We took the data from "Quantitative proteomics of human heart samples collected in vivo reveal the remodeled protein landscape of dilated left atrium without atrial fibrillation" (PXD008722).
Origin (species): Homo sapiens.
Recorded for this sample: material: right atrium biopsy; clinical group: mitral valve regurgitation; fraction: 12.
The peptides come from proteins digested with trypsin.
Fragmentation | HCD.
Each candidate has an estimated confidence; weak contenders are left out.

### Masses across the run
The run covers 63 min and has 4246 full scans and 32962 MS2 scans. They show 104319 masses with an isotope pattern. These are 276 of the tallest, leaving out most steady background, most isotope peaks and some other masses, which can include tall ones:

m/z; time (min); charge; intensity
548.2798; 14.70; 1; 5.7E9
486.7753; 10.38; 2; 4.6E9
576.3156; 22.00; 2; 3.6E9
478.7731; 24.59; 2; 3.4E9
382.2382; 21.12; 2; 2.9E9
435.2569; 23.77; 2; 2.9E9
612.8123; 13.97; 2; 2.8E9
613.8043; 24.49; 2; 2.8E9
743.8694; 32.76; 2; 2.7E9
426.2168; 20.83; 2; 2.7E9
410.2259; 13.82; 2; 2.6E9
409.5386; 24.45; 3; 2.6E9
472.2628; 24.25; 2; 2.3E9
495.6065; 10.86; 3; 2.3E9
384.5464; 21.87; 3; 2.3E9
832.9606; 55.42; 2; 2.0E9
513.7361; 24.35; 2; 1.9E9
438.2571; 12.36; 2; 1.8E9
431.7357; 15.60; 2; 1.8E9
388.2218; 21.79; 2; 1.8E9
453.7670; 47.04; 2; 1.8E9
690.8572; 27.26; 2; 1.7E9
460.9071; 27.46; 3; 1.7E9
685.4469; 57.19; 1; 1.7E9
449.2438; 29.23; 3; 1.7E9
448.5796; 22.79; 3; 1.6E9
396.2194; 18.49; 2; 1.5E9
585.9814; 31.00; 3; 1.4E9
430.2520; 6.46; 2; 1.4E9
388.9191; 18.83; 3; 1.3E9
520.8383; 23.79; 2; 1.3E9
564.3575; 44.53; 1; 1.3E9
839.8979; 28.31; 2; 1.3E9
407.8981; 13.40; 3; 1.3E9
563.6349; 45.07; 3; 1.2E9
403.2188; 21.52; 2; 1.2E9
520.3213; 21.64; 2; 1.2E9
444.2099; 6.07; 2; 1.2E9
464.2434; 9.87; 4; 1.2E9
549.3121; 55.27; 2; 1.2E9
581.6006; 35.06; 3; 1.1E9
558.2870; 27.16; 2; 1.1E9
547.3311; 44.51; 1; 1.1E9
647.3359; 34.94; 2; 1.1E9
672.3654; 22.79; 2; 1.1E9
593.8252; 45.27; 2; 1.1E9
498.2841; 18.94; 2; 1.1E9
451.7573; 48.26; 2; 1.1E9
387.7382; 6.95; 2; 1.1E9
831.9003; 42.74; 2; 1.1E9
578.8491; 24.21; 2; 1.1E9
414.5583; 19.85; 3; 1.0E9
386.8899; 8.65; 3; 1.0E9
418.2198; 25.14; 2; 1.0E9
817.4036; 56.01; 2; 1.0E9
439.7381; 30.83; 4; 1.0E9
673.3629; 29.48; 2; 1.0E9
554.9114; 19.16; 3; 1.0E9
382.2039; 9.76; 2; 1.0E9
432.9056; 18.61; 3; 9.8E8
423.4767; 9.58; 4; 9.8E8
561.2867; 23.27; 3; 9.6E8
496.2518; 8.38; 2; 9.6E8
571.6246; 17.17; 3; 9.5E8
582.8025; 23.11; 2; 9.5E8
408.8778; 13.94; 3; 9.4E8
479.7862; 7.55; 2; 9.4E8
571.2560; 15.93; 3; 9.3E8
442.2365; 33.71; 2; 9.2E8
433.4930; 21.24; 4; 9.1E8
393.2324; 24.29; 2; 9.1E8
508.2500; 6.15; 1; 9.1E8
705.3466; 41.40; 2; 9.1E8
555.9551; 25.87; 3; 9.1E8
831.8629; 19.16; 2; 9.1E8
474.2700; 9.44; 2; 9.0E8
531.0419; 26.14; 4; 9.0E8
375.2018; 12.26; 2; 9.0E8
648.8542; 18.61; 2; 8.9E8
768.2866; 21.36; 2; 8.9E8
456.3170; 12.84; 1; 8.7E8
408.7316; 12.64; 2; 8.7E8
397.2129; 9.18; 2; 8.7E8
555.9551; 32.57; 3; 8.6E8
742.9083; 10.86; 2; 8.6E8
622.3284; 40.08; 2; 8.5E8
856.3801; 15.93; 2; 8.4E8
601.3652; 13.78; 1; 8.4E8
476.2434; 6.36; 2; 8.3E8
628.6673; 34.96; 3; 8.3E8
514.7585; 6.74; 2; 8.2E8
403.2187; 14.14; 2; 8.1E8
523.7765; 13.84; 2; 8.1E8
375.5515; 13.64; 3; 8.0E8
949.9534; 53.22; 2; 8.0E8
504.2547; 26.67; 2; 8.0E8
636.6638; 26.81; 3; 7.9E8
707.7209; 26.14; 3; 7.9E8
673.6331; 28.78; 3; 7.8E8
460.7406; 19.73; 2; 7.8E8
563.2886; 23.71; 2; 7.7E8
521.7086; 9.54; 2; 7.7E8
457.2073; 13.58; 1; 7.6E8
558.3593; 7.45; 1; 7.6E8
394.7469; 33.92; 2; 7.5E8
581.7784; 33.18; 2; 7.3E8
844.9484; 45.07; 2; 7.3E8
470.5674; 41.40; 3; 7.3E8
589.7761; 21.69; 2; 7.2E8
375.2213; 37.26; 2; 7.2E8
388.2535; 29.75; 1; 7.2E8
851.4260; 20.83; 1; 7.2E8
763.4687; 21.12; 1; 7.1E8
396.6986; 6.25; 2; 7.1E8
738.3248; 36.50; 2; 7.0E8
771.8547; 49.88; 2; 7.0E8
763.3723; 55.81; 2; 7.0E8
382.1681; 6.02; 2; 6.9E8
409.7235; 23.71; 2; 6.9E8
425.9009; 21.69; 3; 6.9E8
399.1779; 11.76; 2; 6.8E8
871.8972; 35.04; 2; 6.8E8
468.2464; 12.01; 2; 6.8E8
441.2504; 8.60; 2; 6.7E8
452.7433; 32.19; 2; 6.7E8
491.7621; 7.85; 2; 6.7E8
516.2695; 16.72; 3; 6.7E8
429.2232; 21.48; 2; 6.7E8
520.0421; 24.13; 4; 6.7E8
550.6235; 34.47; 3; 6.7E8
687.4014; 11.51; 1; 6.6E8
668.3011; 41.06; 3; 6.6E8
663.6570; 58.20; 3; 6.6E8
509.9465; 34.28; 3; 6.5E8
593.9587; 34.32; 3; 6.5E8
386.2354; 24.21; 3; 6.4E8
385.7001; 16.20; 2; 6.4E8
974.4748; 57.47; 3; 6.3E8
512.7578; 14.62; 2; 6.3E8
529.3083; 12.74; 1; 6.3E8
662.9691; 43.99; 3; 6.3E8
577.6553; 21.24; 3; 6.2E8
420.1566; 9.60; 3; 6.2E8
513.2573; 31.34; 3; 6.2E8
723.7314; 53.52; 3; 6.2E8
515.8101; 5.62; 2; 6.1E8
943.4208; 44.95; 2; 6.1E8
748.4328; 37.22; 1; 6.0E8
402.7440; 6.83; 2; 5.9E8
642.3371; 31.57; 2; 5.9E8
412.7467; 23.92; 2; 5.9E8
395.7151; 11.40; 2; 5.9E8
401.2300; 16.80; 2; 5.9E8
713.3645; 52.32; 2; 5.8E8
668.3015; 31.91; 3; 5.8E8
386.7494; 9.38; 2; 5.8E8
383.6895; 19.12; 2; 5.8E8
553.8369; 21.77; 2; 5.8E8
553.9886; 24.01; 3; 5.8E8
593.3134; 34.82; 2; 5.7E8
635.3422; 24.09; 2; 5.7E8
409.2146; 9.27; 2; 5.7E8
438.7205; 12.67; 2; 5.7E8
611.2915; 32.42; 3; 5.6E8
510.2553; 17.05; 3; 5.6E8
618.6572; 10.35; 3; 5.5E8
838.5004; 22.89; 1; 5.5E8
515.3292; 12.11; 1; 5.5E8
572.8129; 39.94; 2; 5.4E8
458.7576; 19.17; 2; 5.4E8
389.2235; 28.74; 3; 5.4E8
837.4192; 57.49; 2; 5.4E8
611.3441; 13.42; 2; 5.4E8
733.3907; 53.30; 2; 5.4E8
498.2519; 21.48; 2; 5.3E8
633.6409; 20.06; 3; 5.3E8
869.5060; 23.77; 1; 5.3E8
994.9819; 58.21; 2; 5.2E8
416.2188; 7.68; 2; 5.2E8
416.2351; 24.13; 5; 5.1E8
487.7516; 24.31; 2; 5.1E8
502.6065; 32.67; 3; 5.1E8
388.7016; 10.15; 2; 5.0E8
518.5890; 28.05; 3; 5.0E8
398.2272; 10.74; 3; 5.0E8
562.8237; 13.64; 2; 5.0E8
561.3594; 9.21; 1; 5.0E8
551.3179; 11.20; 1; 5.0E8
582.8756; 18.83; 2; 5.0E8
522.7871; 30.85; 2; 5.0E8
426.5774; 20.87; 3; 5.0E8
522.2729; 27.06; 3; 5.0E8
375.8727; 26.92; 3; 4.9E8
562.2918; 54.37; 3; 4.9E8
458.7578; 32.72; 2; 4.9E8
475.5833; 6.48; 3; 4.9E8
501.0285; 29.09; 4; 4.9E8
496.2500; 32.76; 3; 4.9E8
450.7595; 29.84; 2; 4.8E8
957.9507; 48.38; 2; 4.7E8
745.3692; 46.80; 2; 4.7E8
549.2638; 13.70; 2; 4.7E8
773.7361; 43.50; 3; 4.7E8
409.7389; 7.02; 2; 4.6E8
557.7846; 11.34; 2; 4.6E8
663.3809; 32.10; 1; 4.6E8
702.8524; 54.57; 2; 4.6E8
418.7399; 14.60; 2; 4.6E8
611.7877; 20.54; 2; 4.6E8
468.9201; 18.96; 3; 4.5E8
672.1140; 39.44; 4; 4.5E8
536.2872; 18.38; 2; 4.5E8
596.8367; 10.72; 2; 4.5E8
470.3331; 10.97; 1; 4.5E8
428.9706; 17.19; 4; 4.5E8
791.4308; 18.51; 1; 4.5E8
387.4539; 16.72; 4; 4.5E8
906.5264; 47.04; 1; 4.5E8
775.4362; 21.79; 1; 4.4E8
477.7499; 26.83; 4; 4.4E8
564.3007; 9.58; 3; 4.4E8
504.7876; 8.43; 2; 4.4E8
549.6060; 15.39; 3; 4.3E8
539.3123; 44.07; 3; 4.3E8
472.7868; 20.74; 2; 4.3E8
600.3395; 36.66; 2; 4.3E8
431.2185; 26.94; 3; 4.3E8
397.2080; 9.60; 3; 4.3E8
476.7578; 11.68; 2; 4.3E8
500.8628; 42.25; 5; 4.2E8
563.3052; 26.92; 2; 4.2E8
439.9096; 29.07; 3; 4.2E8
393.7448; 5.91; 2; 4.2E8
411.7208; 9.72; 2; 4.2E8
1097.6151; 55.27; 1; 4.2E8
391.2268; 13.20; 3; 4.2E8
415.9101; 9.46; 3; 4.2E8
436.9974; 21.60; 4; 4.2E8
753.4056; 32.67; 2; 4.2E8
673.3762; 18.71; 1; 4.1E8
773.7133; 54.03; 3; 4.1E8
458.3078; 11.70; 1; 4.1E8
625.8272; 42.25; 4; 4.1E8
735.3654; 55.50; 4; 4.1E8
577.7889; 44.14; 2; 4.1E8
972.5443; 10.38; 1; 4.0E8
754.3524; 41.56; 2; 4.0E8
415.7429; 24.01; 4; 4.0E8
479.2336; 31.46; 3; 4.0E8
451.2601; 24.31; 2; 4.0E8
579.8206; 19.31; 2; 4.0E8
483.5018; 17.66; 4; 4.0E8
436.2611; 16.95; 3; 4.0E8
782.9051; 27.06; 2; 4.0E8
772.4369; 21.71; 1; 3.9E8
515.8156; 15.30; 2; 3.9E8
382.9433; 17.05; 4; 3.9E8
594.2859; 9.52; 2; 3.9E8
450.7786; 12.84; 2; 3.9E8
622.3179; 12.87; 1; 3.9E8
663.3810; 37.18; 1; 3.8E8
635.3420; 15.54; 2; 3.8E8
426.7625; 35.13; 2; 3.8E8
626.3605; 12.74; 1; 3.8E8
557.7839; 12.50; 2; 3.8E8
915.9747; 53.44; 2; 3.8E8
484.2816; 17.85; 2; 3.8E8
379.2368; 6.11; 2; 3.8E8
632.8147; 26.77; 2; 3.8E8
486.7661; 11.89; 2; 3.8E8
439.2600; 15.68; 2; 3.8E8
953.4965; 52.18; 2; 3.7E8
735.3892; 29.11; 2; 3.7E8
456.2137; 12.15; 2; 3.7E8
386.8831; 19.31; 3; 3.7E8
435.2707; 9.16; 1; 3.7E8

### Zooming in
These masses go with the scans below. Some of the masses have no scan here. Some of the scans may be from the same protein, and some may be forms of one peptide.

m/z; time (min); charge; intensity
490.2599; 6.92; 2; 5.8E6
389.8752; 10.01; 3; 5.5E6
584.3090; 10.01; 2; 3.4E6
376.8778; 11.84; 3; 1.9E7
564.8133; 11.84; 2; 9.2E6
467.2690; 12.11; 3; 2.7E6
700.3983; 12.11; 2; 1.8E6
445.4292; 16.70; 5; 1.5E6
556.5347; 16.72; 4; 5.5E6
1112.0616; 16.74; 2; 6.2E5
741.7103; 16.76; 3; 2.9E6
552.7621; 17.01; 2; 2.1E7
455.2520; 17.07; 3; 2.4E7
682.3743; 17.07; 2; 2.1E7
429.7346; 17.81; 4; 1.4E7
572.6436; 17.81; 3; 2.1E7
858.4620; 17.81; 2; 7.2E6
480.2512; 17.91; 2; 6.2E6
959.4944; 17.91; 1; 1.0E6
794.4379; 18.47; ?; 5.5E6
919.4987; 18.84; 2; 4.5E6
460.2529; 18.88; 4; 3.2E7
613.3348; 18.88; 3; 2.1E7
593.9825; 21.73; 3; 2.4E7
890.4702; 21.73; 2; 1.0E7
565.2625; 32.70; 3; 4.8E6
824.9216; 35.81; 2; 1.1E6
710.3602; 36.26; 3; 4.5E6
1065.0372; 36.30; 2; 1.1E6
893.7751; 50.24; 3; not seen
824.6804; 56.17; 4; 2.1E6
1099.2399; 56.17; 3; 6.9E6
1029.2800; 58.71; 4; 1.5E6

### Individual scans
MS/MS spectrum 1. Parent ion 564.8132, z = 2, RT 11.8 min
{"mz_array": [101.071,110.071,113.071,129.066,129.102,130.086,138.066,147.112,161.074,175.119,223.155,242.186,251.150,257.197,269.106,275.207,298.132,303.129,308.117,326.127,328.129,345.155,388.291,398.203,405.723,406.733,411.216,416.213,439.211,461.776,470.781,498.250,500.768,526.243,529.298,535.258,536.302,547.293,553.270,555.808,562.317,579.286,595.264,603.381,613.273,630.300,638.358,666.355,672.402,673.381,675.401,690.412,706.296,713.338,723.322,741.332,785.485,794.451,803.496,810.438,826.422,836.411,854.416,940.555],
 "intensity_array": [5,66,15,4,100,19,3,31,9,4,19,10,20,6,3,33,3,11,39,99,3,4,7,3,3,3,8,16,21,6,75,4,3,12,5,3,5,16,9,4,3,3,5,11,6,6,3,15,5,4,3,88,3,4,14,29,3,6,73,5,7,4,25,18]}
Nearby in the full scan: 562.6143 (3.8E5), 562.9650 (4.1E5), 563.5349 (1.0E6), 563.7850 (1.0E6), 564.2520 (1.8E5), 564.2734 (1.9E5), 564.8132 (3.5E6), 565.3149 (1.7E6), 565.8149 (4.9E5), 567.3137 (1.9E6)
Best candidate: GMHISSQIKK (prob. 99%)
Source protein: Titin (TTN, Q8WZ42)
Peaks accounted for:
129.102: y1-H2O
326.127: b3
690.412: y6
470.781: y8++
803.496: y7
110.071: imm. H
308.117: b3-H2O
275.207: y2
147.112: y1
741.332: b7
854.416: b8
439.211: b4
251.150: internal HI
130.086: y1-NH3
223.155: internal HI-CO
940.555: y8
416.213: internal ISSQ
723.322: b7-H2O
526.243: b5
303.129: internal SSQ
603.381: y5
242.186: internal IK
161.074: a2
411.216: a4
826.422: a8
388.291: y3
257.197: y2-H2O
461.776: y8-H2O++
613.273: b6
101.071: imm. Q
595.264: b6-H2O
672.402: y6-H2O
536.302: y9++
836.411: b8-H2O
673.381: y6-NH3
713.338: a7
498.250: a5
555.808: precursor-H2O++
298.132: a3
269.106: internal MH
785.485: y7-H2O

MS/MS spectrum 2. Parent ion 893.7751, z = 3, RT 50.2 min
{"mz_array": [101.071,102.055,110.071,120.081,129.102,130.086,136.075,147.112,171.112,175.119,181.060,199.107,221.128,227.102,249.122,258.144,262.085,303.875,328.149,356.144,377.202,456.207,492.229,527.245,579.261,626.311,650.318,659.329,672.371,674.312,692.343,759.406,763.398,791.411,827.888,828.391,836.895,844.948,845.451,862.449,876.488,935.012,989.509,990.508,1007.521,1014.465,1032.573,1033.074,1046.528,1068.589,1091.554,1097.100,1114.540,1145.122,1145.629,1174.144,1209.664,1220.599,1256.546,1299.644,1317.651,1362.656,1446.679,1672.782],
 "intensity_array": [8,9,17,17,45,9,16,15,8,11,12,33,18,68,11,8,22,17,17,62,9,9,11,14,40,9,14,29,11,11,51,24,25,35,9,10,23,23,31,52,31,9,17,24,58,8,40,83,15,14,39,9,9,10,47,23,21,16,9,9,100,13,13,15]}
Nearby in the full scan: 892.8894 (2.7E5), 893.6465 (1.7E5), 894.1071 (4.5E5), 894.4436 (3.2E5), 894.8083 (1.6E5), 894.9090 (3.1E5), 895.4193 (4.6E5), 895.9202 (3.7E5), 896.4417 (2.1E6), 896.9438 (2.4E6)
Best candidate: TFSKEGILMPEEPETQAVLSDTEK (prob. 99%)
Source protein: Titin (TTN, Q8WZ42)
Peaks accounted for:
1317.651: y12
227.102: internal PE
356.144: internal PEE
1007.521: b9
862.449: y8
692.343: y6
129.102: y1-H2O
579.261: y5
1091.554: y10
791.411: y7
199.107: internal PE-CO
876.488: b8
659.329: y12++
763.398: b7
990.508: y9
836.895: y15++
221.128: a2
328.149: internal PET
989.509: b9-H2O
120.081: imm. F
1220.599: y11
147.112: y1
1672.782: y15
527.245: internal PETQA
650.318: b6
1446.679: y13
1362.656: b12
249.122: b2
492.229: y4
828.391: y15-NH3++
1299.644: y12-H2O
827.888: y15-H2O++
130.086: y1-NH3
626.311: internal PETQAV
456.207: internal PETQ
377.202: y3
102.055: imm. E
101.071: imm. Q
171.112: internal GI
258.144: y2-H2O

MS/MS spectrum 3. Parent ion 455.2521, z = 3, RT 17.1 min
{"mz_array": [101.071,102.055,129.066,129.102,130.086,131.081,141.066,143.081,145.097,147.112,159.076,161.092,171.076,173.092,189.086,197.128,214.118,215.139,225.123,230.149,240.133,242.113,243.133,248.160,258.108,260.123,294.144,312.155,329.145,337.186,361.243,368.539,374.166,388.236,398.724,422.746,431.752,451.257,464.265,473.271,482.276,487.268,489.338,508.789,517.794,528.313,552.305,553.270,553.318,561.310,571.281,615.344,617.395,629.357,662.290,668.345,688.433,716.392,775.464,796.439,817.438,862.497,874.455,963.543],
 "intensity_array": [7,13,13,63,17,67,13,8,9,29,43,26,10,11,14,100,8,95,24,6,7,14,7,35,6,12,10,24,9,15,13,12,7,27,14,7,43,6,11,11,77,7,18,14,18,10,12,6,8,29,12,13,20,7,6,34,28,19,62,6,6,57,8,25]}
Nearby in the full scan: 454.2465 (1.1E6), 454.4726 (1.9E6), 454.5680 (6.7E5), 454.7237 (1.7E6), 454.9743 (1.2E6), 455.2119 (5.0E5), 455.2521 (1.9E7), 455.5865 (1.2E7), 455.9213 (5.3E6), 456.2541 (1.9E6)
Best candidate: ELSATSSAQKITK (prob. 99%)
Source protein: Titin (TTN, Q8WZ42)
Peaks accounted for:
215.139: a2
482.276: y9++
131.081: internal SA-CO
129.102: y1-H2O
775.464: y7
862.497: y8
159.076: internal SA
431.752: y8++
248.160: y2
561.310: y11++
147.112: y1
688.433: y6
388.236: y7++
161.092: internal TS-CO
963.543: y9
312.155: b3-H2O
225.123: b2-H2O
617.395: y5
489.338: y4
517.794: y10++
130.086: y1-NH3
189.086: internal TS
508.789: y10-H2O++
242.113: internal SAT-H2O
102.055: a1
361.243: y3
141.066: internal SA-H2O
552.305: y11-H2O++
260.123: internal SAT
173.092: internal AT
473.271: y9-H2O++
171.076: internal TS-H2O
145.097: internal AT-CO
101.071: imm. Q
243.133: b2
374.166: internal SSAQ
422.746: y8-H2O++
230.149: y2-H2O

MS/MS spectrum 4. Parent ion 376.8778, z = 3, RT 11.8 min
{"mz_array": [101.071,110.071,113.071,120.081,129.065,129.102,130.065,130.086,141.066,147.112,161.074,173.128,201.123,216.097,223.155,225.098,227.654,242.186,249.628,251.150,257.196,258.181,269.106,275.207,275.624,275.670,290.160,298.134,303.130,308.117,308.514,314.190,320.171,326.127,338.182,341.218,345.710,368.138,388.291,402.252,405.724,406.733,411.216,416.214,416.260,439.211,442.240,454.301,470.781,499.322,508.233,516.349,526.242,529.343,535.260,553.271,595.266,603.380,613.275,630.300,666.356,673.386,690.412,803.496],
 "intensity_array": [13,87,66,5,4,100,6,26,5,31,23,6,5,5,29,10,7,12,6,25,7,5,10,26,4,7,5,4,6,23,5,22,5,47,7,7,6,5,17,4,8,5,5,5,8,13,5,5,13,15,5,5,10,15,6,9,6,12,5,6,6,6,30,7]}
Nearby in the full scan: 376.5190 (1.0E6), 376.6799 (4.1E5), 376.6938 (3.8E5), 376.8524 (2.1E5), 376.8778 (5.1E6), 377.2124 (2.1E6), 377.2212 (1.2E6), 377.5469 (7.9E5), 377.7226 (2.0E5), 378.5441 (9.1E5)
The same neutral mass as scan 1, in a different charge state and at about the same time. Shared peaks include scan 1's b6, y1, y2, y3, y5, y6, y7 and y8++.
Best candidate: GMHISSQIKK (prob. 99%)
Source protein: Titin (TTN, Q8WZ42)
Peaks accounted for:
129.102: y1-H2O
110.071: imm. H
326.127: b3
147.112: y1
690.412: y6
223.155: internal HI-CO
275.207: y2
130.086: y1-NH3
251.150: internal HI
161.074: a2
308.117: b3-H2O
314.190: y8+++
388.291: y3
499.322: y4-NH3
470.781: y8++
439.211: b4
101.071: imm. Q
242.186: internal IK
603.380: y5
526.242: b5
269.106: internal MH
338.182: internal HIS
257.196: y2-H2O
803.496: y7
673.386: y6-NH3
595.266: b6-H2O
173.128: internal IS-CO
303.130: internal SSQ
345.710: y6++
411.216: a4
216.097: internal SQ
258.181: y2-NH3
320.171: internal HIS-H2O
416.214: internal ISSQ
516.349: y4
613.275: b6
201.123: internal IS
508.233: b5-H2O
298.134: a3
402.252: y7++

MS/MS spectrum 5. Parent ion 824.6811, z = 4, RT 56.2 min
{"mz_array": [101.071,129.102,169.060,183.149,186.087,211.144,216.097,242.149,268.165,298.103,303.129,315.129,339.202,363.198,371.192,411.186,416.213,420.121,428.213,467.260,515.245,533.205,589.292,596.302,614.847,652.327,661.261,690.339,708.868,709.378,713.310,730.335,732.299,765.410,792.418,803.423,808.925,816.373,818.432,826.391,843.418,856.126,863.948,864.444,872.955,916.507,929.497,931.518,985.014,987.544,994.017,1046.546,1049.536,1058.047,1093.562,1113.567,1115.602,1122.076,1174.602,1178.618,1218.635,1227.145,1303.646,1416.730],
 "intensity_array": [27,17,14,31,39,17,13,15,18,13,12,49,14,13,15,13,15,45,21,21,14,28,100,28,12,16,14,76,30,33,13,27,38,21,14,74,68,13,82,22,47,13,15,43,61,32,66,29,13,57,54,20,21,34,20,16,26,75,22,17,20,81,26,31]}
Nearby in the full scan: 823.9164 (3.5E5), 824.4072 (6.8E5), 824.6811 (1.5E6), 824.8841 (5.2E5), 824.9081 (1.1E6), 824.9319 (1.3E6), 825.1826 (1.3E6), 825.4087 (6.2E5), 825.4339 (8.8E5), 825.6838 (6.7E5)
Best candidate: ANELSSQLPLGAQELQSILEQDKLTPESTR (prob. 99%)
Source protein: Titin (TTN, Q8WZ42)
Peaks accounted for:
589.292: y5
818.432: y22+++
1227.145: y22++
690.339: y6
1122.076: y20++
803.423: y7
808.925: y14++
929.497: y16++
872.955: y15++
994.017: y17++
315.129: b3
843.418: b8
864.444: y15-NH3++
186.087: b2
1058.047: y18++
183.149: internal LP-CO
1416.730: y12
708.868: y12++
931.518: y8
596.302: internal PLGAQE
101.071: imm. Q
730.335: b7
1303.646: y11
1174.602: y10
826.391: b8-NH3
467.260: internal PLGAQ
1049.536: y18-NH3++
765.410: y13++
428.213: b4
1046.546: y9
1093.562: y19++
1218.635: y22-NH3++
268.165: internal PLG
211.144: internal LP
1178.618: y21++
1113.567: y20-NH3++
652.327: y11++
242.149: internal QL
863.948: y15-H2O++
416.213: internal LSSQ
371.192: internal QEL
169.060: b2-NH3
515.245: b5
339.202: internal QLP
216.097: internal SQ
713.310: b7-NH3
856.126: y23+++
363.198: y3
985.014: y17-H2O++
411.186: b4-NH3
298.103: b3-NH3
303.129: internal SSQ

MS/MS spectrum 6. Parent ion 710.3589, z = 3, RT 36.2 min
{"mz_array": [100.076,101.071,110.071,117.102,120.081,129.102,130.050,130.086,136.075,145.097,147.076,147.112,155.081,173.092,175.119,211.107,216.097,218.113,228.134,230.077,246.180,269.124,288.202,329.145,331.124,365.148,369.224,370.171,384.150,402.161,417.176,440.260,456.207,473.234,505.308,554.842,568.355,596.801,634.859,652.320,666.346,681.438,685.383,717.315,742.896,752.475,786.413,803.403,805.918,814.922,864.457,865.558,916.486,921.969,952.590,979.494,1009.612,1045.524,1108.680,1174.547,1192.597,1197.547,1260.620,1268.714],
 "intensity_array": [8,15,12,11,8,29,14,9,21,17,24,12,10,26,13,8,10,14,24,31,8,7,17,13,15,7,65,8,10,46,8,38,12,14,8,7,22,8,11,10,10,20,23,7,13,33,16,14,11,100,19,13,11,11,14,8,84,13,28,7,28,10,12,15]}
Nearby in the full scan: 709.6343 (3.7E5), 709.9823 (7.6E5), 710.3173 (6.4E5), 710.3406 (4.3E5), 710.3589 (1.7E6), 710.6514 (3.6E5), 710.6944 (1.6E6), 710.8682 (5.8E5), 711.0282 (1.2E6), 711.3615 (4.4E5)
Best candidate: ATNDVGSDTC[+57.0215]VGSIALKAPPR (prob. 99%)
Source protein: Titin (TTN, Q8WZ42)
Peaks accounted for:
814.922: y16++
1009.612: y10
369.224: y3
402.161: b4
440.260: y4
752.475: y7
230.077: internal ND
1108.680: y11
173.092: b2
685.383: y13++
568.355: y5
681.438: y6
864.457: y17++
145.097: a2
786.413: y15++
1268.714: y12
331.124: internal TND
952.590: y9
175.119: y1
865.558: y8
329.145: internal NDV
742.896: y14++
921.969: y18++
805.918: y16-H2O++
634.859: y12++
155.081: b2-H2O
384.150: b4-H2O
216.097: internal TN
505.308: y10++
269.124: b3-H2O
554.842: y11++

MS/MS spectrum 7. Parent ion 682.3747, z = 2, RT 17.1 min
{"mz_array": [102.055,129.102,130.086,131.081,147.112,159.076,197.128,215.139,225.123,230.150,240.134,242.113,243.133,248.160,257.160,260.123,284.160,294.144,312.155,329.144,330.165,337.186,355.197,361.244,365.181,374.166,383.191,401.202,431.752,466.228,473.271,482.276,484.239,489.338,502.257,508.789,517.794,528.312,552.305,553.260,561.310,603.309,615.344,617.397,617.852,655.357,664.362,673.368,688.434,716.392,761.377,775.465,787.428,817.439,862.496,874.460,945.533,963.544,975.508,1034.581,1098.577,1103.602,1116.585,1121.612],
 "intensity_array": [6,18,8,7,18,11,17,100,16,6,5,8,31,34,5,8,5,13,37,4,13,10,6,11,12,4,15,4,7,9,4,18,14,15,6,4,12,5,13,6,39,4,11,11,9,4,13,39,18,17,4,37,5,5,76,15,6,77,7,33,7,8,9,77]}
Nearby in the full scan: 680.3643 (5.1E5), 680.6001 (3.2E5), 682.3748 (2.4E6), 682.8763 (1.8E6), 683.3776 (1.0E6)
Same neutral mass as scan 3, in a different charge state and at about the same time. The peaks in common include that scan's y6, y7, y8, y8++, y9, y9++, y10++ and y11++.
Best candidate: ELSATSSAQKITK (prob. 99%)
Source protein: Titin (TTN, Q8WZ42)
Peaks accounted for:
215.139: a2
1121.612: y11
963.544: y9
862.496: y8
561.310: y11++
673.368: precursor-H2O++
312.155: b3-H2O
775.465: y7
248.160: y2
1034.581: y10
243.133: b2
129.102: y1-H2O
688.434: y6
147.112: y1
482.276: y9++
225.123: b2-H2O
489.338: y4
383.191: b4-H2O
484.239: b5-H2O
330.165: b3
552.305: y11-H2O++
517.794: y10++
361.244: y3
617.397: y5
159.076: internal SA
617.852: y12++
1116.585: b11
260.123: internal SAT
1103.602: y11-H2O
242.113: internal SAT-H2O
130.086: y1-NH3
1098.577: b11-H2O
431.752: y8++
131.081: internal SA-CO
102.055: a1
230.150: y2-H2O
945.533: y9-H2O
257.160: internal QK
374.166: internal SSAQ
473.271: y9-H2O++
401.202: b4
508.789: y10-H2O++

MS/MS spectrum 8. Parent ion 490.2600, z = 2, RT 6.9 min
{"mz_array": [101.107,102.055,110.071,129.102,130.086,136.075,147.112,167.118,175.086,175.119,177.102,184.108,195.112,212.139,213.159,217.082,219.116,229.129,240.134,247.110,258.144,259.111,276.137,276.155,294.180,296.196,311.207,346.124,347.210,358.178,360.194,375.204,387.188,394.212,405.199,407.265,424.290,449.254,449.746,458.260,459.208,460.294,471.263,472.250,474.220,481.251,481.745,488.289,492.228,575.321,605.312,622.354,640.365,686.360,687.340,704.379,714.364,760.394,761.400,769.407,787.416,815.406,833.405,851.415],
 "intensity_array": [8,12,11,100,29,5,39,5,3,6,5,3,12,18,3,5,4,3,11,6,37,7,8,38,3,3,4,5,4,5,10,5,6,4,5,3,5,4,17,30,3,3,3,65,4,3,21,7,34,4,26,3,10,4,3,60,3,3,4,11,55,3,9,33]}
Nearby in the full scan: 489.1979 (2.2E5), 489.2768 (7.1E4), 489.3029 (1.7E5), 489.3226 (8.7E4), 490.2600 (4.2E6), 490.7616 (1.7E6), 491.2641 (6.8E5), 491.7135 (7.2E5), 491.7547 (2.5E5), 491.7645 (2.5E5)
Best candidate: KM[+15.9949]VISEEK (prob. 99%)
Source protein: Titin (TTN, Q8WZ42)
Peaks accounted for:
129.102: y1-H2O
787.416: y7-CH4SO
147.112: y1
276.155: y2
258.144: y2-H2O
492.228: y4
851.415: y7
458.260: precursor-CH4SO++
130.086: y1-NH3
605.312: y5
481.745: precursor-NH3++
212.139: b2-CH4SO
102.055: imm. E
769.407: b7-CH4SO
360.194: internal M[+15.9949]VI
640.365: b6-CH4SO
833.405: b7
101.107: a1
276.137: b2
259.111: b2-NH3
488.289: b4
247.110: internal M[+15.9949]V
387.188: y3-H2O
346.124: internal SEE
375.204: b3
424.290: b4-CH4SO
217.082: internal SE
405.199: y3
358.178: b3-NH3
311.207: b3-CH4SO
575.321: b5
347.210: a3
474.220: y4-H2O
219.116: internal M[+15.9949]V-CO
471.263: b4-NH3
481.251: precursor-H2O++
460.294: a4
213.159: internal VI
687.340: b6-NH3
459.208: internal ISEE

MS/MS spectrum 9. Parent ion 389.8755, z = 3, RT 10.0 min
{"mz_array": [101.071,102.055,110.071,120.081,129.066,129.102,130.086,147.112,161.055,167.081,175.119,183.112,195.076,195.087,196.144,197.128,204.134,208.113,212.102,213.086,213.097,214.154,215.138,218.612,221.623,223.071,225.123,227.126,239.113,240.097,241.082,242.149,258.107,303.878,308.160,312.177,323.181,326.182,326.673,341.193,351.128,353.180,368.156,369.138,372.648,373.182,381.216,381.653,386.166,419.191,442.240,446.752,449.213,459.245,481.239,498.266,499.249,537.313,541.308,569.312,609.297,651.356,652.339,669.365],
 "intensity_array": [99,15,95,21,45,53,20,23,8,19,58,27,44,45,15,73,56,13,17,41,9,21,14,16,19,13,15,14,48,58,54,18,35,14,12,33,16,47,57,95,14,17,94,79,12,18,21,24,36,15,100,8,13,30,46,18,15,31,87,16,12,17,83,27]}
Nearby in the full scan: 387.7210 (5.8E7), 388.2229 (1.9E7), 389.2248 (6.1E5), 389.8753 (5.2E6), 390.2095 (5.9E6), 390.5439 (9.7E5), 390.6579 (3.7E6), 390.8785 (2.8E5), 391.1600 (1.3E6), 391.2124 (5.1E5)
Best candidate: QEQIQVTHGK (prob. 99%)
Source protein: Titin (TTN, Q8WZ42)
Peaks accounted for:
442.240: y4
101.071: a1
341.193: y3
110.071: imm. H
368.156: b3-H2O
541.308: y5
652.339: y6-NH3
369.138: b3-NH3
240.097: b2-H2O
326.673: y6-NH3++
204.134: y2
241.082: b2-NH3
129.102: y1-H2O
239.113: internal TH
326.182: y6-H2O++
481.239: b4-H2O
195.087: internal HG
386.166: b3
258.107: b2
669.365: y6
147.112: y1
214.154: internal QI-CO
130.086: y1-NH3
221.623: y4++
242.149: internal QI
651.356: y6-H2O
323.181: y3-H2O
499.249: b4
102.055: imm. E
609.297: b5-H2O
446.752: y8-H2O++

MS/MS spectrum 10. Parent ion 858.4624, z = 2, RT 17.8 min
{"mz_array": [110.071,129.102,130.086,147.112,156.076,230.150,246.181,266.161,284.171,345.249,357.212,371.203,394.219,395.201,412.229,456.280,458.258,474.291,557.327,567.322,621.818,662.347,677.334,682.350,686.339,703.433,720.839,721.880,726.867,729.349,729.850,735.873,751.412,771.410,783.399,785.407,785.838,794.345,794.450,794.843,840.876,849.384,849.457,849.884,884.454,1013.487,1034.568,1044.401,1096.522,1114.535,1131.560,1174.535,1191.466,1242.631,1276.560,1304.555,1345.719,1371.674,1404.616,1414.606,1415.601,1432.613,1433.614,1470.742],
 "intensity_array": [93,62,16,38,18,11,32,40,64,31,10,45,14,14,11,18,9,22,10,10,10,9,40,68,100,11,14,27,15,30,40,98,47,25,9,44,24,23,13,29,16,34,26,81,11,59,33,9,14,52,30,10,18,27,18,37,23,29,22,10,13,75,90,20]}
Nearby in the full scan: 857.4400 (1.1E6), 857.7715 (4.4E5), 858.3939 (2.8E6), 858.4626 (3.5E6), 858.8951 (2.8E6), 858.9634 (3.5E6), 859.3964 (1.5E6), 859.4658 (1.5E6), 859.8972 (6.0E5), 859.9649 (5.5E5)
Best candidate: VDRPVDTTETKEVVK (prob. 99%)
Source protein: Titin (TTN, Q8WZ42)
Peaks accounted for:
686.339: b12++
735.873: b13++
682.350: b6
129.102: y1-H2O
1013.487: b9
1114.535: b10
751.412: y13++
371.203: b3
785.407: b14++
677.334: b12-H2O++
147.112: y1
1034.568: y9
246.181: y2
345.249: y3
1371.674: b12
1242.631: b11
849.457: precursor-H2O++
1345.719: y12
474.291: y4
1470.742: b13
456.280: y4-H2O
130.086: y1-NH3
726.867: b13-H2O++
1096.522: b10-H2O
230.150: internal TK
703.433: y6
567.322: b5
357.212: internal KEV
621.818: b11++
783.399: b7
458.258: y8-H2O++

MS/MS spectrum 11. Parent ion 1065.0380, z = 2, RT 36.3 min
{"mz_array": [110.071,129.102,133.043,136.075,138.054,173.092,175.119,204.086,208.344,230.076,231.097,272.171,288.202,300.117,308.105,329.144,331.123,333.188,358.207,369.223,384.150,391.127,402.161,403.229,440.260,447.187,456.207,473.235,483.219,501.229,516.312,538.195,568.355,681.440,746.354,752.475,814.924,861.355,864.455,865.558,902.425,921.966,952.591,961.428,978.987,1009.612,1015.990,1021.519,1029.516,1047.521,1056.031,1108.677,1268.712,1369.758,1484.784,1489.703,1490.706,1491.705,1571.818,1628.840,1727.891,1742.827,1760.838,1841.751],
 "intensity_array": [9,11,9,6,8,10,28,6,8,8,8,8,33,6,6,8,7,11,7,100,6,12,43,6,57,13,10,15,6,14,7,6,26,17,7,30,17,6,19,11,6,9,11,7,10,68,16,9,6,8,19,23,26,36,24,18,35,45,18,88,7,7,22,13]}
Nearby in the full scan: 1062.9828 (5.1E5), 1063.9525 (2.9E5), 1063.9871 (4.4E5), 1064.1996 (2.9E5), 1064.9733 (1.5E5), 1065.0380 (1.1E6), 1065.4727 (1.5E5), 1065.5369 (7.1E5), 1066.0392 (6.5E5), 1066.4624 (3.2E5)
Same neutral mass as scan 6, at another charge and at about the same time. Shared peaks include scan 6's y8, y9, y10, y11, y12, y16++, y17++ and y18++.
Best candidate: ATNDVGSDTC[+57.0215]VGSIALKAPPR (prob. 99%)
Source protein: Titin (TTN, Q8WZ42)
Peaks accounted for:
369.223: y3
1628.840: y16
1009.612: y10
440.260: y4
402.161: b4
1369.758: y13
752.475: y7
175.119: y1
1268.712: y12
568.355: y5
1484.784: y14
1108.677: y11
1760.838: b18
864.455: y17++
1056.031: precursor-H2O++
1571.818: y15
814.924: y16++
681.440: y6
473.235: a5
501.229: b5
865.558: y8
952.591: y9
978.987: y19++
173.092: b2
133.043: imm. C(cam)
921.966: y18++
329.144: internal NDV
272.171: y2
230.076: internal ND
1727.891: y17
1742.827: b18-H2O
331.123: internal TND
384.150: b4-H2O
1029.516: y20++
861.355: b9
483.219: b5-H2O

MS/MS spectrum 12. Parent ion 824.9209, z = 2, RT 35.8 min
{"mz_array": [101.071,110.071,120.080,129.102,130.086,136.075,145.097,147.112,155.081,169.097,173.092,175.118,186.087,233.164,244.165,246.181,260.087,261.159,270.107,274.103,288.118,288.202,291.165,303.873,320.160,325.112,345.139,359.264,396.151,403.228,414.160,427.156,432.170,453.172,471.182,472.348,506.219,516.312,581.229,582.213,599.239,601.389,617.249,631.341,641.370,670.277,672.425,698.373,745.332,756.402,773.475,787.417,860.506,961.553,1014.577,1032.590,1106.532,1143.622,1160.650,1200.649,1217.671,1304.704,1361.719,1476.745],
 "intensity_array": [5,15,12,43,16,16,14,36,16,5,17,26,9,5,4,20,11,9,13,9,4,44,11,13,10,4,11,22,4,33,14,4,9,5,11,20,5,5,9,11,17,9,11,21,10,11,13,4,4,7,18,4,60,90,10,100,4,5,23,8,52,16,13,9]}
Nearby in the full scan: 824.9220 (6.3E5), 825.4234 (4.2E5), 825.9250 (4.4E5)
Best candidate: ATN[+0.9840]GSGQATSTAELLVK (prob. 99%)
Source protein: Titin (TTN, Q8WZ42)
Peaks accounted for:
1032.590: y10
961.553: y9
860.506: y8
1217.671: y12
129.102: y1-H2O
147.112: y1
1160.650: y11
359.264: y3
246.181: y2
472.348: y4
773.475: y7
173.092: b2
599.239: b7-H2O
155.081: b2-H2O
1304.704: y13
130.086: y1-NH3
145.097: a2
414.160: b5-H2O
1361.719: y14
672.425: y6
270.107: b3-H2O
260.087: internal N[+0.9840]GS
345.139: b4
471.182: b6-H2O
617.249: b7
670.277: b8-H2O
1014.577: y10-H2O
186.087: internal GQ
601.389: y5
274.103: internal TN[+0.9840]G
432.170: b5
1476.745: y15
1200.649: y12-NH3
101.071: imm. Q
1143.622: y11-NH3
288.118: b3

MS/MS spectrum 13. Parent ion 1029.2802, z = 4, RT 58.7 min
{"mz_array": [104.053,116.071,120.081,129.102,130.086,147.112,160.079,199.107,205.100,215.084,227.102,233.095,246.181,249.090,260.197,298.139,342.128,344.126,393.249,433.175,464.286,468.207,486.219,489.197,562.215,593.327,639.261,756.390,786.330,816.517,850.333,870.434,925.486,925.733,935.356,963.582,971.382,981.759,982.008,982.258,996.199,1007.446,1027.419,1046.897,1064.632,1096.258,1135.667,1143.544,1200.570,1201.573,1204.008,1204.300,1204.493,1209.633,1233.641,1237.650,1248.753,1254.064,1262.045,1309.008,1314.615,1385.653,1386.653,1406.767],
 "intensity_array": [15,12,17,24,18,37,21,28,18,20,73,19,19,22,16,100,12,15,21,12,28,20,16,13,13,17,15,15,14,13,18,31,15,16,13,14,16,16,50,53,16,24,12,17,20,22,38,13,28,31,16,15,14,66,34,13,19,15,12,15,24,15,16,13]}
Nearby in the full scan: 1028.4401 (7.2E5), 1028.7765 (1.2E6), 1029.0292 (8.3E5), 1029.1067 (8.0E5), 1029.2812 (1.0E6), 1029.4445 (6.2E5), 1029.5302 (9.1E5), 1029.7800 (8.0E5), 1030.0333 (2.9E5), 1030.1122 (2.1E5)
Best candidate: STPEAPEDFPQTPLKGPAVEALDSEQEIATFVKDTILK picked at isotope +2 (prob. 90%)
Source protein: Titin (TTN, Q8WZ42)
Peaks accounted for:
298.139: internal PEA
1209.633: y33+++
982.258: y36++++ iso2
982.008: y36++++ iso1
1135.667: y10
147.112: y1
129.102: y1-H2O
468.207: b5-H2O
1064.632: y9
1248.753: y11
130.086: y1-NH3
120.081: imm. F
1046.897: y29+++
260.197: y2
981.759: y36++++
486.219: b5
639.261: internal PEAPED
963.582: y8
489.197: internal PEDF
816.517: y7
1406.767: y26++
1237.650: y23++
342.128: internal PED

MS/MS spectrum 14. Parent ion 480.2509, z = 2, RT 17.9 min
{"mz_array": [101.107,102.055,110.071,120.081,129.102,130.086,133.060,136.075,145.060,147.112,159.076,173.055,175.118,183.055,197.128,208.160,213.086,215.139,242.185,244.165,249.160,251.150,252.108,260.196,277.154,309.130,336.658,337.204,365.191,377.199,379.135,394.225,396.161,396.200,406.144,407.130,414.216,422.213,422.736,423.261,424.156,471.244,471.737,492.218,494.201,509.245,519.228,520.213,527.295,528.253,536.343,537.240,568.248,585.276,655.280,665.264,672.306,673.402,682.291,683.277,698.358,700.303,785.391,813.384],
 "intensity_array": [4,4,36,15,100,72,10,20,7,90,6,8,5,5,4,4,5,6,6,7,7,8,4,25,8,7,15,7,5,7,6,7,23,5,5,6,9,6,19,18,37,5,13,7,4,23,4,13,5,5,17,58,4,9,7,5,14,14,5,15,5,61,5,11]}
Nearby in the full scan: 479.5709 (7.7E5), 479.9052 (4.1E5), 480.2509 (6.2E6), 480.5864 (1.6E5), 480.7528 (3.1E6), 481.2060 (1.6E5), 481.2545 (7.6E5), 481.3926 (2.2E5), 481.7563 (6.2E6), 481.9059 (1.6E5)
Best candidate: DGNHLYLK (prob. 99%)
Source protein: Titin (TTN, Q8WZ42)
Peaks accounted for:
129.102: y1-H2O
147.112: y1
130.086: y1-NH3
700.303: b6
537.240: b5
424.156: b4
110.071: imm. H
260.196: y2
396.161: a4
509.245: a5
136.075: imm. Y
422.736: y7++
423.261: y3
536.343: y4
683.277: b6-NH3
672.306: a6
673.402: y5
520.213: b5-NH3
471.737: precursor-NH3++
813.384: b7
414.216: internal HLY
251.150: internal HL
277.154: internal LY
173.055: b2
337.204: y5++
309.130: internal GNH
394.225: y6++
249.160: internal LY-CO
145.060: a2
407.130: b4-NH3
422.213: internal GNHL
242.185: y2-H2O
471.244: precursor-H2O++
365.191: internal NHL
785.391: a7
528.253: internal NHLY
406.144: b4-H2O
682.291: b6-H2O
527.295: internal HLYL
519.228: b5-H2O
252.108: internal NH
101.107: imm. K

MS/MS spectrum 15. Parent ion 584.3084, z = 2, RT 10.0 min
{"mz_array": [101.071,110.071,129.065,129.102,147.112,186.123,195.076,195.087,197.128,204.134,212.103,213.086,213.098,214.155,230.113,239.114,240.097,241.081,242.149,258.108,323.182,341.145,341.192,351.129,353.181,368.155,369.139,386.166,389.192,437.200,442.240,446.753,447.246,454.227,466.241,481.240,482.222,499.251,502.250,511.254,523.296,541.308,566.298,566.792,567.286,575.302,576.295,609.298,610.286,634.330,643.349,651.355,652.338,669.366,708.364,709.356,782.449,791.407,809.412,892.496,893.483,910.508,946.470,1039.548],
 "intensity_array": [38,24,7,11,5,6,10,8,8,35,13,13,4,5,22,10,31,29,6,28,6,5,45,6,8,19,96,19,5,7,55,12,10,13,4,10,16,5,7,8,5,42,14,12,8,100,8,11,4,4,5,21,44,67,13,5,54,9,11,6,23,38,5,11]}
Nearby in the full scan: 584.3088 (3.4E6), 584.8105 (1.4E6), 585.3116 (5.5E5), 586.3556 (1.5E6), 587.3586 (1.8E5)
The same neutral mass as scan 9, in a different charge state and at about the same time. Shared peaks include that scan's b3, b4, y1, y2, y3, y4, y5 and y6.
Best candidate: QEQIQVTHGK (prob. 99%)
Source protein: Titin (TTN, Q8WZ42)
Peaks accounted for:
575.302: precursor-H2O++
369.139: b3-NH3
669.366: y6
442.240: y4
782.449: y7
341.192: y3
652.338: y6-NH3
541.308: y5
101.071: a1
910.508: y8
204.134: y2
240.097: b2-H2O
241.081: b2-NH3
258.108: b2
110.071: imm. H
893.483: y8-NH3
230.113: a2
651.355: y6-H2O
386.166: b3
368.155: b3-H2O
482.222: b4-NH3
708.364: b6-H2O
446.753: y8-H2O++
809.412: b7-H2O
129.102: y1-H2O
1039.548: y9
609.298: b5-H2O
239.114: internal TH
447.246: y8-NH3++
481.240: b4-H2O
195.087: internal HG
511.254: b9++
502.250: b9-H2O++
323.182: y3-H2O
186.123: y2-H2O
892.496: y8-H2O
242.149: internal QI
147.112: y1
709.356: b6-NH3
523.296: y5-H2O
499.251: b4
946.470: b8-H2O
214.155: internal QI-CO
466.241: internal QVTH
610.286: b5-NH3

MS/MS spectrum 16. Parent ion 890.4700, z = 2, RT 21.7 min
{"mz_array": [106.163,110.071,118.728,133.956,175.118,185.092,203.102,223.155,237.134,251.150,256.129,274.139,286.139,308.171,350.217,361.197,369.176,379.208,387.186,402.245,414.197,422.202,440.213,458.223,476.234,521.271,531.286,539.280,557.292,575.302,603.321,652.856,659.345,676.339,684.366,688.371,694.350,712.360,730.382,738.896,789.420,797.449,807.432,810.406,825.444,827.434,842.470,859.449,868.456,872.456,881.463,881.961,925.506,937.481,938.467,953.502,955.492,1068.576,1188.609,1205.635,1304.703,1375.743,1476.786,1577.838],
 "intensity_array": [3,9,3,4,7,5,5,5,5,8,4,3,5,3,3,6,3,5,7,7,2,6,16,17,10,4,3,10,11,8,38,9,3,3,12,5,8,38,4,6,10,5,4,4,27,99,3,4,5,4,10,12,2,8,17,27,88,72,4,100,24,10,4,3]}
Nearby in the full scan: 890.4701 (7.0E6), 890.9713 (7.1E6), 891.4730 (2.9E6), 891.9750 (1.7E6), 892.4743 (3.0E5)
Best candidate: TTTTAVHIQPAQEQVR (prob. 99%)
Source protein: Titin (TTN, Q8WZ42)
Peaks accounted for:
1205.635: y10
827.434: y7
955.492: y8
1068.576: y9
712.360: b7
603.321: y10++
953.502: b9
825.444: b8
1304.703: y11
938.467: y8-NH3
458.223: b5-H2O
881.961: precursor-NH3++
684.366: a7
557.292: b6-H2O
789.420: y14++
476.234: b5
1375.743: y12
881.463: precursor-H2O++
652.856: y11++
110.071: imm. H
251.150: internal HI
694.350: b7-H2O
937.481: y8-H2O
575.302: b6
175.118: y1
387.186: b4-H2O
402.245: y3
738.896: y13++
286.139: b3-H2O
185.092: b2-H2O
223.155: internal HI-CO
797.449: a8
379.208: internal HIQ
688.371: y12++
237.134: internal VH
203.102: b2
807.432: b8-H2O
730.382: y6
810.406: y7-NH3
1476.786: y13
1188.609: y10-NH3
256.129: internal TTA-H2O
350.217: internal VHI
531.286: y4
659.345: y5
1577.838: y14
274.139: internal TTA
308.171: internal AVH
925.506: a9

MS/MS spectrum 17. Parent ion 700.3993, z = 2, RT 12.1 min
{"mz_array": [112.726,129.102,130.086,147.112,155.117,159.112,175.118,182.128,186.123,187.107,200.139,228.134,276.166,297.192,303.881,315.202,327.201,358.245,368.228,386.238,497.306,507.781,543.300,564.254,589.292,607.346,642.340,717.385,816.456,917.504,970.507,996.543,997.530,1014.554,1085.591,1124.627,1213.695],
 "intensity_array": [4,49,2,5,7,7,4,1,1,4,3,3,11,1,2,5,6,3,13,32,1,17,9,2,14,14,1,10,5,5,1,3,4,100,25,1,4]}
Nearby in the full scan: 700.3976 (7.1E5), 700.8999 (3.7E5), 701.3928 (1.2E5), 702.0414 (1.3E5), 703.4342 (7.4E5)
Best candidate: SVKAPTVKPSETR (prob. 99%)
Source protein: Titin (TTN, Q8WZ42)
Peaks accounted for:
1014.554: y9
386.238: b4
1085.591: y10
507.781: y9++
607.346: y11++
589.292: y5
368.228: b4-H2O
276.166: y2
717.385: y6
543.300: y10++
159.112: a2
315.202: b3
816.456: y7
917.504: y8
1213.695: y11
175.118: y1
187.107: b2
997.530: y9-NH3
996.543: y9-H2O
200.139: internal KA
358.245: a4
1124.627: b11
297.192: b3-H2O

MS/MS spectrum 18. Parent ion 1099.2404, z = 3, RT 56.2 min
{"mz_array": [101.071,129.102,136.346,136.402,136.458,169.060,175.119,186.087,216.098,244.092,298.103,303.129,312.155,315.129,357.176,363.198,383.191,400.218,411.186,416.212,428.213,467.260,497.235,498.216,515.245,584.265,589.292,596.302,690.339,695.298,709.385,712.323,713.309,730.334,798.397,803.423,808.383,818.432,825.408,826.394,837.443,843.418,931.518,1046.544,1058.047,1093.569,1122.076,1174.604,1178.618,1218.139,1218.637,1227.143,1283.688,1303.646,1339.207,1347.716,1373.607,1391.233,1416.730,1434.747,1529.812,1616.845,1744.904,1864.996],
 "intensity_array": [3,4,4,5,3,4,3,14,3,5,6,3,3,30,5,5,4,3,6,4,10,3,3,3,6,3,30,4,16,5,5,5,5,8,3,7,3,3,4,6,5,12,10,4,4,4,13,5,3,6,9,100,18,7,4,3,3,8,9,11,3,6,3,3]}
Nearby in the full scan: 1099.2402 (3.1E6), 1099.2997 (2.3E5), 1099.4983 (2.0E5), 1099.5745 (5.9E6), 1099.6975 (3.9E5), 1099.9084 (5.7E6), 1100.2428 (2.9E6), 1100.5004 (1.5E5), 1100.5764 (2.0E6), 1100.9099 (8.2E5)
Same neutral mass as scan 5, at another charge and at about the same time. Shared peaks include scan 5's y10, y11, y12, y18++, y19++, y20++, y21++ and y22++.
Best candidate: ANELSSQLPLGAQELQSILEQDKLTPESTR (prob. 99%)
Source protein: Titin (TTN, Q8WZ42)
Peaks accounted for:
1227.143: y22++
315.129: b3
589.292: y5
1283.688: y23++
690.339: y6
186.087: b2
1122.076: y20++
843.418: b8
1434.747: y26++
931.518: y8
428.213: b4
1218.637: y22-NH3++
1416.730: y12
730.334: b7
1391.233: y25++
1303.646: y11
803.423: y7
826.394: b8-NH3
1616.845: y14
411.186: b4-NH3
298.103: b3-NH3
515.245: b5
1218.139: y22-H2O++
1174.604: y10
363.198: y3
357.176: internal NEL
244.092: internal NE
713.309: b7-NH3
712.323: b7-H2O
416.212: internal LSSQ
1058.047: y18++
1339.207: y24-NH3++
1046.544: y9
596.302: internal PLGAQE
1093.569: y19++
825.408: b8-H2O
169.060: b2-NH3
1178.618: y21++
497.235: b5-H2O
1347.716: y24++
1744.904: y15
216.098: internal SQ
467.260: internal PLGAQ
101.071: imm. Q
400.218: a4
584.265: b6-H2O
303.129: internal SSQ
175.119: y1
1529.812: y13
498.216: b5-NH3

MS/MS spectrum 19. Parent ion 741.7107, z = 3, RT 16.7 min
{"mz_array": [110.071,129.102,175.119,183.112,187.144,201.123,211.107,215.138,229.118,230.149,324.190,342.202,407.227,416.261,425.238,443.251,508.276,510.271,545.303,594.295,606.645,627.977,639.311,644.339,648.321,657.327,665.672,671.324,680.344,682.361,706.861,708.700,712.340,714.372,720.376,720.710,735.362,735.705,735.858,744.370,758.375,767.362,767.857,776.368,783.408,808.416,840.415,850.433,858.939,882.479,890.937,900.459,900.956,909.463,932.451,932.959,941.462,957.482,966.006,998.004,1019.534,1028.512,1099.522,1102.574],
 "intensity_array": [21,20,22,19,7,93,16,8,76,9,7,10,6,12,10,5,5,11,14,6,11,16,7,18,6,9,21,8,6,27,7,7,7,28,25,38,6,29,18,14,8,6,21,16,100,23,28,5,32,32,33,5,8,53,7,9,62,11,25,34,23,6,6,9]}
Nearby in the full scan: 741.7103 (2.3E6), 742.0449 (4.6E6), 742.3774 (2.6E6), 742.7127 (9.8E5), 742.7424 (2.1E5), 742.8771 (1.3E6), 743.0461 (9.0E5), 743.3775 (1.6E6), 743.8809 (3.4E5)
Best candidate: EVITTKQEQM[+15.9949]HVTHEQIR (prob. 99%)
Source protein: Titin (TTN, Q8WZ42)
Peaks accounted for:
783.408: y6
201.123: a2
229.118: b2
941.462: y15++
909.463: y15-CH4SO++
720.710: precursor-CH4SO+++ iso1
998.004: y16++
890.937: y14++
882.479: y7
858.939: y14-CH4SO++
735.705: precursor-H2O+++
840.415: y13++
682.361: y5
720.376: precursor-CH4SO+++
966.006: y16-CH4SO++
808.416: y13-CH4SO++
1019.534: y8
175.119: y1
110.071: imm. H
767.857: y12-NH3++
665.672: y16+++
776.368: y12++
627.977: y15+++
211.107: b2-H2O
744.370: y12-CH4SO++
545.303: y4
416.261: y3
510.271: y8++
342.202: b3
425.238: b4-H2O
932.959: y15-H2O++ iso1
230.149: internal TK
1102.574: y9-CH4SO
215.138: internal IT
671.324: b11++
187.144: internal IT-CO
324.190: b3-H2O
639.311: y10-NH3++
712.340: y11++
932.451: y15-H2O++
680.344: y11-CH4SO++
767.362: y12-H2O++
443.251: b4

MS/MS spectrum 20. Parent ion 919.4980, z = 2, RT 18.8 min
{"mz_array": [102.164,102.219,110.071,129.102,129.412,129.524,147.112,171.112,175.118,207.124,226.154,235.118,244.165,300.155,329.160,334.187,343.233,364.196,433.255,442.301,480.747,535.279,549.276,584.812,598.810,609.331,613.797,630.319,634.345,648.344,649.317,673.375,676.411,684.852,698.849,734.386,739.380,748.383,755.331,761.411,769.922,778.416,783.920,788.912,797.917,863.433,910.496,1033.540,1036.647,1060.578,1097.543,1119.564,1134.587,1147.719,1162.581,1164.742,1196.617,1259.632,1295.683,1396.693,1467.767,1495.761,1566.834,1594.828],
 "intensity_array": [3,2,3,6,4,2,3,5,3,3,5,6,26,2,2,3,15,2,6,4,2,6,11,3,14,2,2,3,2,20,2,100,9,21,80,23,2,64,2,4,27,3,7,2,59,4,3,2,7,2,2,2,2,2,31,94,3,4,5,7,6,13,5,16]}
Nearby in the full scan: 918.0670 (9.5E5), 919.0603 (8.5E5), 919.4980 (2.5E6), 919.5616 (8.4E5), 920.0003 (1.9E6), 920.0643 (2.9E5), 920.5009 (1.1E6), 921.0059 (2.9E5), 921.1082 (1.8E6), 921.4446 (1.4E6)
Best candidate: VAEPPQRPASEPHVVPK (prob. 99%)
Source protein: Titin (TTN, Q8WZ42)
Peaks accounted for:
698.849: b13++
748.383: b14++
797.917: b15++
1162.581: b11
769.922: y14++
244.165: y2
1594.828: b15
343.233: y3
1495.761: b14
676.411: y6
1396.693: b13
129.102: y1-H2O
433.255: internal PHVV
235.118: internal PH
1467.767: a14
226.154: y2-H2O
1566.834: a15
171.112: b2
1259.632: b12
761.411: y14-NH3++
442.301: y4
147.112: y1
110.071: imm. H
910.496: precursor-H2O++
630.319: b12++
778.416: b7
207.124: internal PH-CO
334.187: internal PHV
1134.587: a11
300.155: b3
739.380: b14-H2O++
1060.578: y10
788.912: b15-H2O++
1033.540: b10

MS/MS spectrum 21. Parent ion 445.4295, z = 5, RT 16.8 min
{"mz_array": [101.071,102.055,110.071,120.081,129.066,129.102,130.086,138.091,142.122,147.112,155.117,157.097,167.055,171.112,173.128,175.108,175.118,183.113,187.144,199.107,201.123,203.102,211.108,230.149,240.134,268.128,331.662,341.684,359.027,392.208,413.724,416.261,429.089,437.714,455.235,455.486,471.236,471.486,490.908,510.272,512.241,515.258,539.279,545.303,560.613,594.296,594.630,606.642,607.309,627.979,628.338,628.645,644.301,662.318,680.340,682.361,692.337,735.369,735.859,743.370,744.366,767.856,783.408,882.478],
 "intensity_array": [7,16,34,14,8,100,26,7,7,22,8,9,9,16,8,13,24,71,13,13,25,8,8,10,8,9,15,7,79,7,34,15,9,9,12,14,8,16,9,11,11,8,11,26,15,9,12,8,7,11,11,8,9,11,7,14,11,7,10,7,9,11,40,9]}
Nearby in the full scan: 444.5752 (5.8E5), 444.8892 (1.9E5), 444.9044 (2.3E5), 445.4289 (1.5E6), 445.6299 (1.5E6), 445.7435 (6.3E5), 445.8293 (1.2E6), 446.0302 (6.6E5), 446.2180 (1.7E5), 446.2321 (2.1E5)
Same neutral mass as scan 19, at another charge and at about the same time. The peaks in common include that scan's y1, y3, y4, y5, y6, y7, y8++ and y15+++.
Best candidate: EVITTKQEQM[+15.9949]HVTHEQIR (prob. 99%)
Source protein: Titin (TTN, Q8WZ42)
Peaks accounted for:
783.408: y6
110.071: imm. H
545.303: y4
201.123: a2
175.118: y1
102.055: a1
560.613: y13+++
416.261: y3
682.361: y5
594.630: y14+++ iso1
510.272: y8++
662.318: b11-H2O++
767.856: y12-NH3++
627.979: y15+++
882.478: y7
594.296: y14+++
211.108: b2-H2O
392.208: y6++
341.684: y5++
101.071: imm. Q

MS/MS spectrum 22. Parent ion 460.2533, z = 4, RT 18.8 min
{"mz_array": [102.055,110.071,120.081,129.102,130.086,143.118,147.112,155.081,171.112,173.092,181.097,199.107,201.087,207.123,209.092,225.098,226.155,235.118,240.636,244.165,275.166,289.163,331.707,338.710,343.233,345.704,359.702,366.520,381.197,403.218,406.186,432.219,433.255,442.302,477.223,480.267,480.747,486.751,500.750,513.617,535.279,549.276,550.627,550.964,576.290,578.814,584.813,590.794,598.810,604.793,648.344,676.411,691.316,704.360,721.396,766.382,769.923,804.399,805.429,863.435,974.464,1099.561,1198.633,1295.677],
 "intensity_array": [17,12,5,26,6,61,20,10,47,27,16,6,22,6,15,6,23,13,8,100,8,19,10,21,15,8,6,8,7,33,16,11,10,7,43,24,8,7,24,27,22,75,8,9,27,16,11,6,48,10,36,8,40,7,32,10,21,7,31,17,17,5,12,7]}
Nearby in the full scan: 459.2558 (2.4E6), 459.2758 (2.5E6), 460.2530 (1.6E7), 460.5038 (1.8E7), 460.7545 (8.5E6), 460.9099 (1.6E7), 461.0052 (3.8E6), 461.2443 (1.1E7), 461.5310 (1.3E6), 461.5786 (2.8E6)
The same neutral mass as scan 20, in a different charge state and at about the same time. Shared peaks include that scan's b2, y1, y2, y3, y4, y6 and y14++.
Best candidate: VAEPPQRPASEPHVVPK (prob. 99%)
Source protein: Titin (TTN, Q8WZ42)
Peaks accounted for:
244.165: y2
143.118: a2
171.112: b2
721.396: y13++
513.617: y14+++
129.102: y1-H2O
226.155: y2-H2O
338.710: y6++
769.923: y14++
147.112: y1
102.055: imm. E
343.233: y3
110.071: imm. H
433.255: internal PHVV
676.411: y6
381.197: b7-NH3++
442.302: y4
130.086: y1-NH3

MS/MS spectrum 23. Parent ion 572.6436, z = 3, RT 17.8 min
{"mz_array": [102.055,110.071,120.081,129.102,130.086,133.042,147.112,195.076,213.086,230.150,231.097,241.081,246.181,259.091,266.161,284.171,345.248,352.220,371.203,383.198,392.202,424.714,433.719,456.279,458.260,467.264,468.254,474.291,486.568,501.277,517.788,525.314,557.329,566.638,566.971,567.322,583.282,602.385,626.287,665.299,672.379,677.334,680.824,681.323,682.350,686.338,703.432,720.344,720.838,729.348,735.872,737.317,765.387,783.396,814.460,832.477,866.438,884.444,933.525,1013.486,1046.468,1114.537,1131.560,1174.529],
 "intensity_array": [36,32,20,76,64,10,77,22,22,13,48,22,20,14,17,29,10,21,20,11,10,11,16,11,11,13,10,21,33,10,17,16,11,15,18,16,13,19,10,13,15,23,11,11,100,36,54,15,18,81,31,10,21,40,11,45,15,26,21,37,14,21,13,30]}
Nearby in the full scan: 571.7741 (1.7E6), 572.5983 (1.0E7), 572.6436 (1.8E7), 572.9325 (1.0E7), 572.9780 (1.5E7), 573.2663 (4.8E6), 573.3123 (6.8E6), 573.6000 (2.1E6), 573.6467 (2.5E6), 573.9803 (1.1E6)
Same neutral mass as scan 10, in a different charge state and at about the same time. Shared peaks include that scan's b10, b12++, b13++, y1, y2, y3, y4 and y6.
Best candidate: VDRPVDTTETKEVVK (prob. 99%)
Source protein: Titin (TTN, Q8WZ42)
Peaks accounted for:
682.350: b6
147.112: y1
129.102: y1-H2O
130.086: y1-NH3
703.432: y6
231.097: internal TE
832.477: y7
783.396: b7
1013.486: b9
686.338: b12++
102.055: imm. E
735.872: b13++
884.444: b8
677.334: b12-H2O++
213.086: internal TE-H2O
933.525: y8
352.220: y6++
474.291: y4
1114.537: b10
765.387: b7-H2O
371.203: b3
246.181: y2
602.385: y5
566.971: precursor-NH3+++
517.788: y9++
567.322: b5
433.719: b8-H2O++
566.638: precursor-H2O+++
866.438: b8-H2O
230.150: internal TK
467.264: y8++
458.260: y8-H2O++
383.198: b7-H2O++
814.460: y7-H2O
456.279: y4-H2O
345.248: y3
501.277: y13+++
392.202: b7++
468.254: b4

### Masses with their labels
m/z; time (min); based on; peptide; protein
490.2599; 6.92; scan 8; KM[+15.9949]VISEEK; TTN
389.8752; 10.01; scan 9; QEQIQVTHGK; TTN
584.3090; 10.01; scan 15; QEQIQVTHGK; TTN
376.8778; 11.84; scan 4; GMHISSQIKK; TTN
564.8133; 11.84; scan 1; GMHISSQIKK; TTN
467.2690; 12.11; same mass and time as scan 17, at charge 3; SVKAPTVKPSETR; TTN
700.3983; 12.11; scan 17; SVKAPTVKPSETR; TTN
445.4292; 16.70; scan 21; EVITTKQEQM[+15.9949]HVTHEQIR; TTN
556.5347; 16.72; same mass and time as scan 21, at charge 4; EVITTKQEQM[+15.9949]HVTHEQIR; TTN
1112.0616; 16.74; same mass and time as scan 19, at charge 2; EVITTKQEQM[+15.9949]HVTHEQIR; TTN
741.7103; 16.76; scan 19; EVITTKQEQM[+15.9949]HVTHEQIR; TTN
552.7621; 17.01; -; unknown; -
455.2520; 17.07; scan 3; ELSATSSAQKITK; TTN
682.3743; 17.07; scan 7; ELSATSSAQKITK; TTN
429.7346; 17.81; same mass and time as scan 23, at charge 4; VDRPVDTTETKEVVK; TTN
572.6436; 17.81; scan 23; VDRPVDTTETKEVVK; TTN
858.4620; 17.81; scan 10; VDRPVDTTETKEVVK; TTN
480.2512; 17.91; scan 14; DGNHLYLK; TTN
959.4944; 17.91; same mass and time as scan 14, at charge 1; DGNHLYLK; TTN
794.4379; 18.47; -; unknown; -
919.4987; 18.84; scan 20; VAEPPQRPASEPHVVPK; TTN
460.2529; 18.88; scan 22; VAEPPQRPASEPHVVPK; TTN
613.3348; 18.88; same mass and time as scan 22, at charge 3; VAEPPQRPASEPHVVPK; TTN
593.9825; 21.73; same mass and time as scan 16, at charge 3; TTTTAVHIQPAQEQVR; TTN
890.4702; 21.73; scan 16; TTTTAVHIQPAQEQVR; TTN
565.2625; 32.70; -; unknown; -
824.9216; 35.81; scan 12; ATN[+0.9840]GSGQATSTAELLVK; TTN
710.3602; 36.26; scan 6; ATNDVGSDTC[+57.0215]VGSIALKAPPR; TTN
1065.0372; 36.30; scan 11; ATNDVGSDTC[+57.0215]VGSIALKAPPR; TTN
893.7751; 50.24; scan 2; TFSKEGILMPEEPETQAVLSDTEK; TTN
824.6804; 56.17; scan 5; ANELSSQLPLGAQELQSILEQDKLTPESTR; TTN
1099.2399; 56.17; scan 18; ANELSSQLPLGAQELQSILEQDKLTPESTR; TTN
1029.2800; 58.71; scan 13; STPEAPEDFPQTPLKGPAVEALDSEQEIATFVKDTILK picked at isotope +2; TTN

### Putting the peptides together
- Scans 1, 2, 3, 4, 5, 6, 7, 8, 9, 10, 11, 12, 13, 14, 15, 16, 17, 18, 19, 20, 21, 22 and 23: 15 peptides of Titin (TTN, Q8WZ42). These scans cover residues 82-98, 453-468, 497-514, 683-692, 746-762, 784-793, 845-870, 1964-1978, 3727-3764, 3783-3812, 3843-3866, 8400-8420, 10166-10173 and 12285-12292 of its 34350 residues.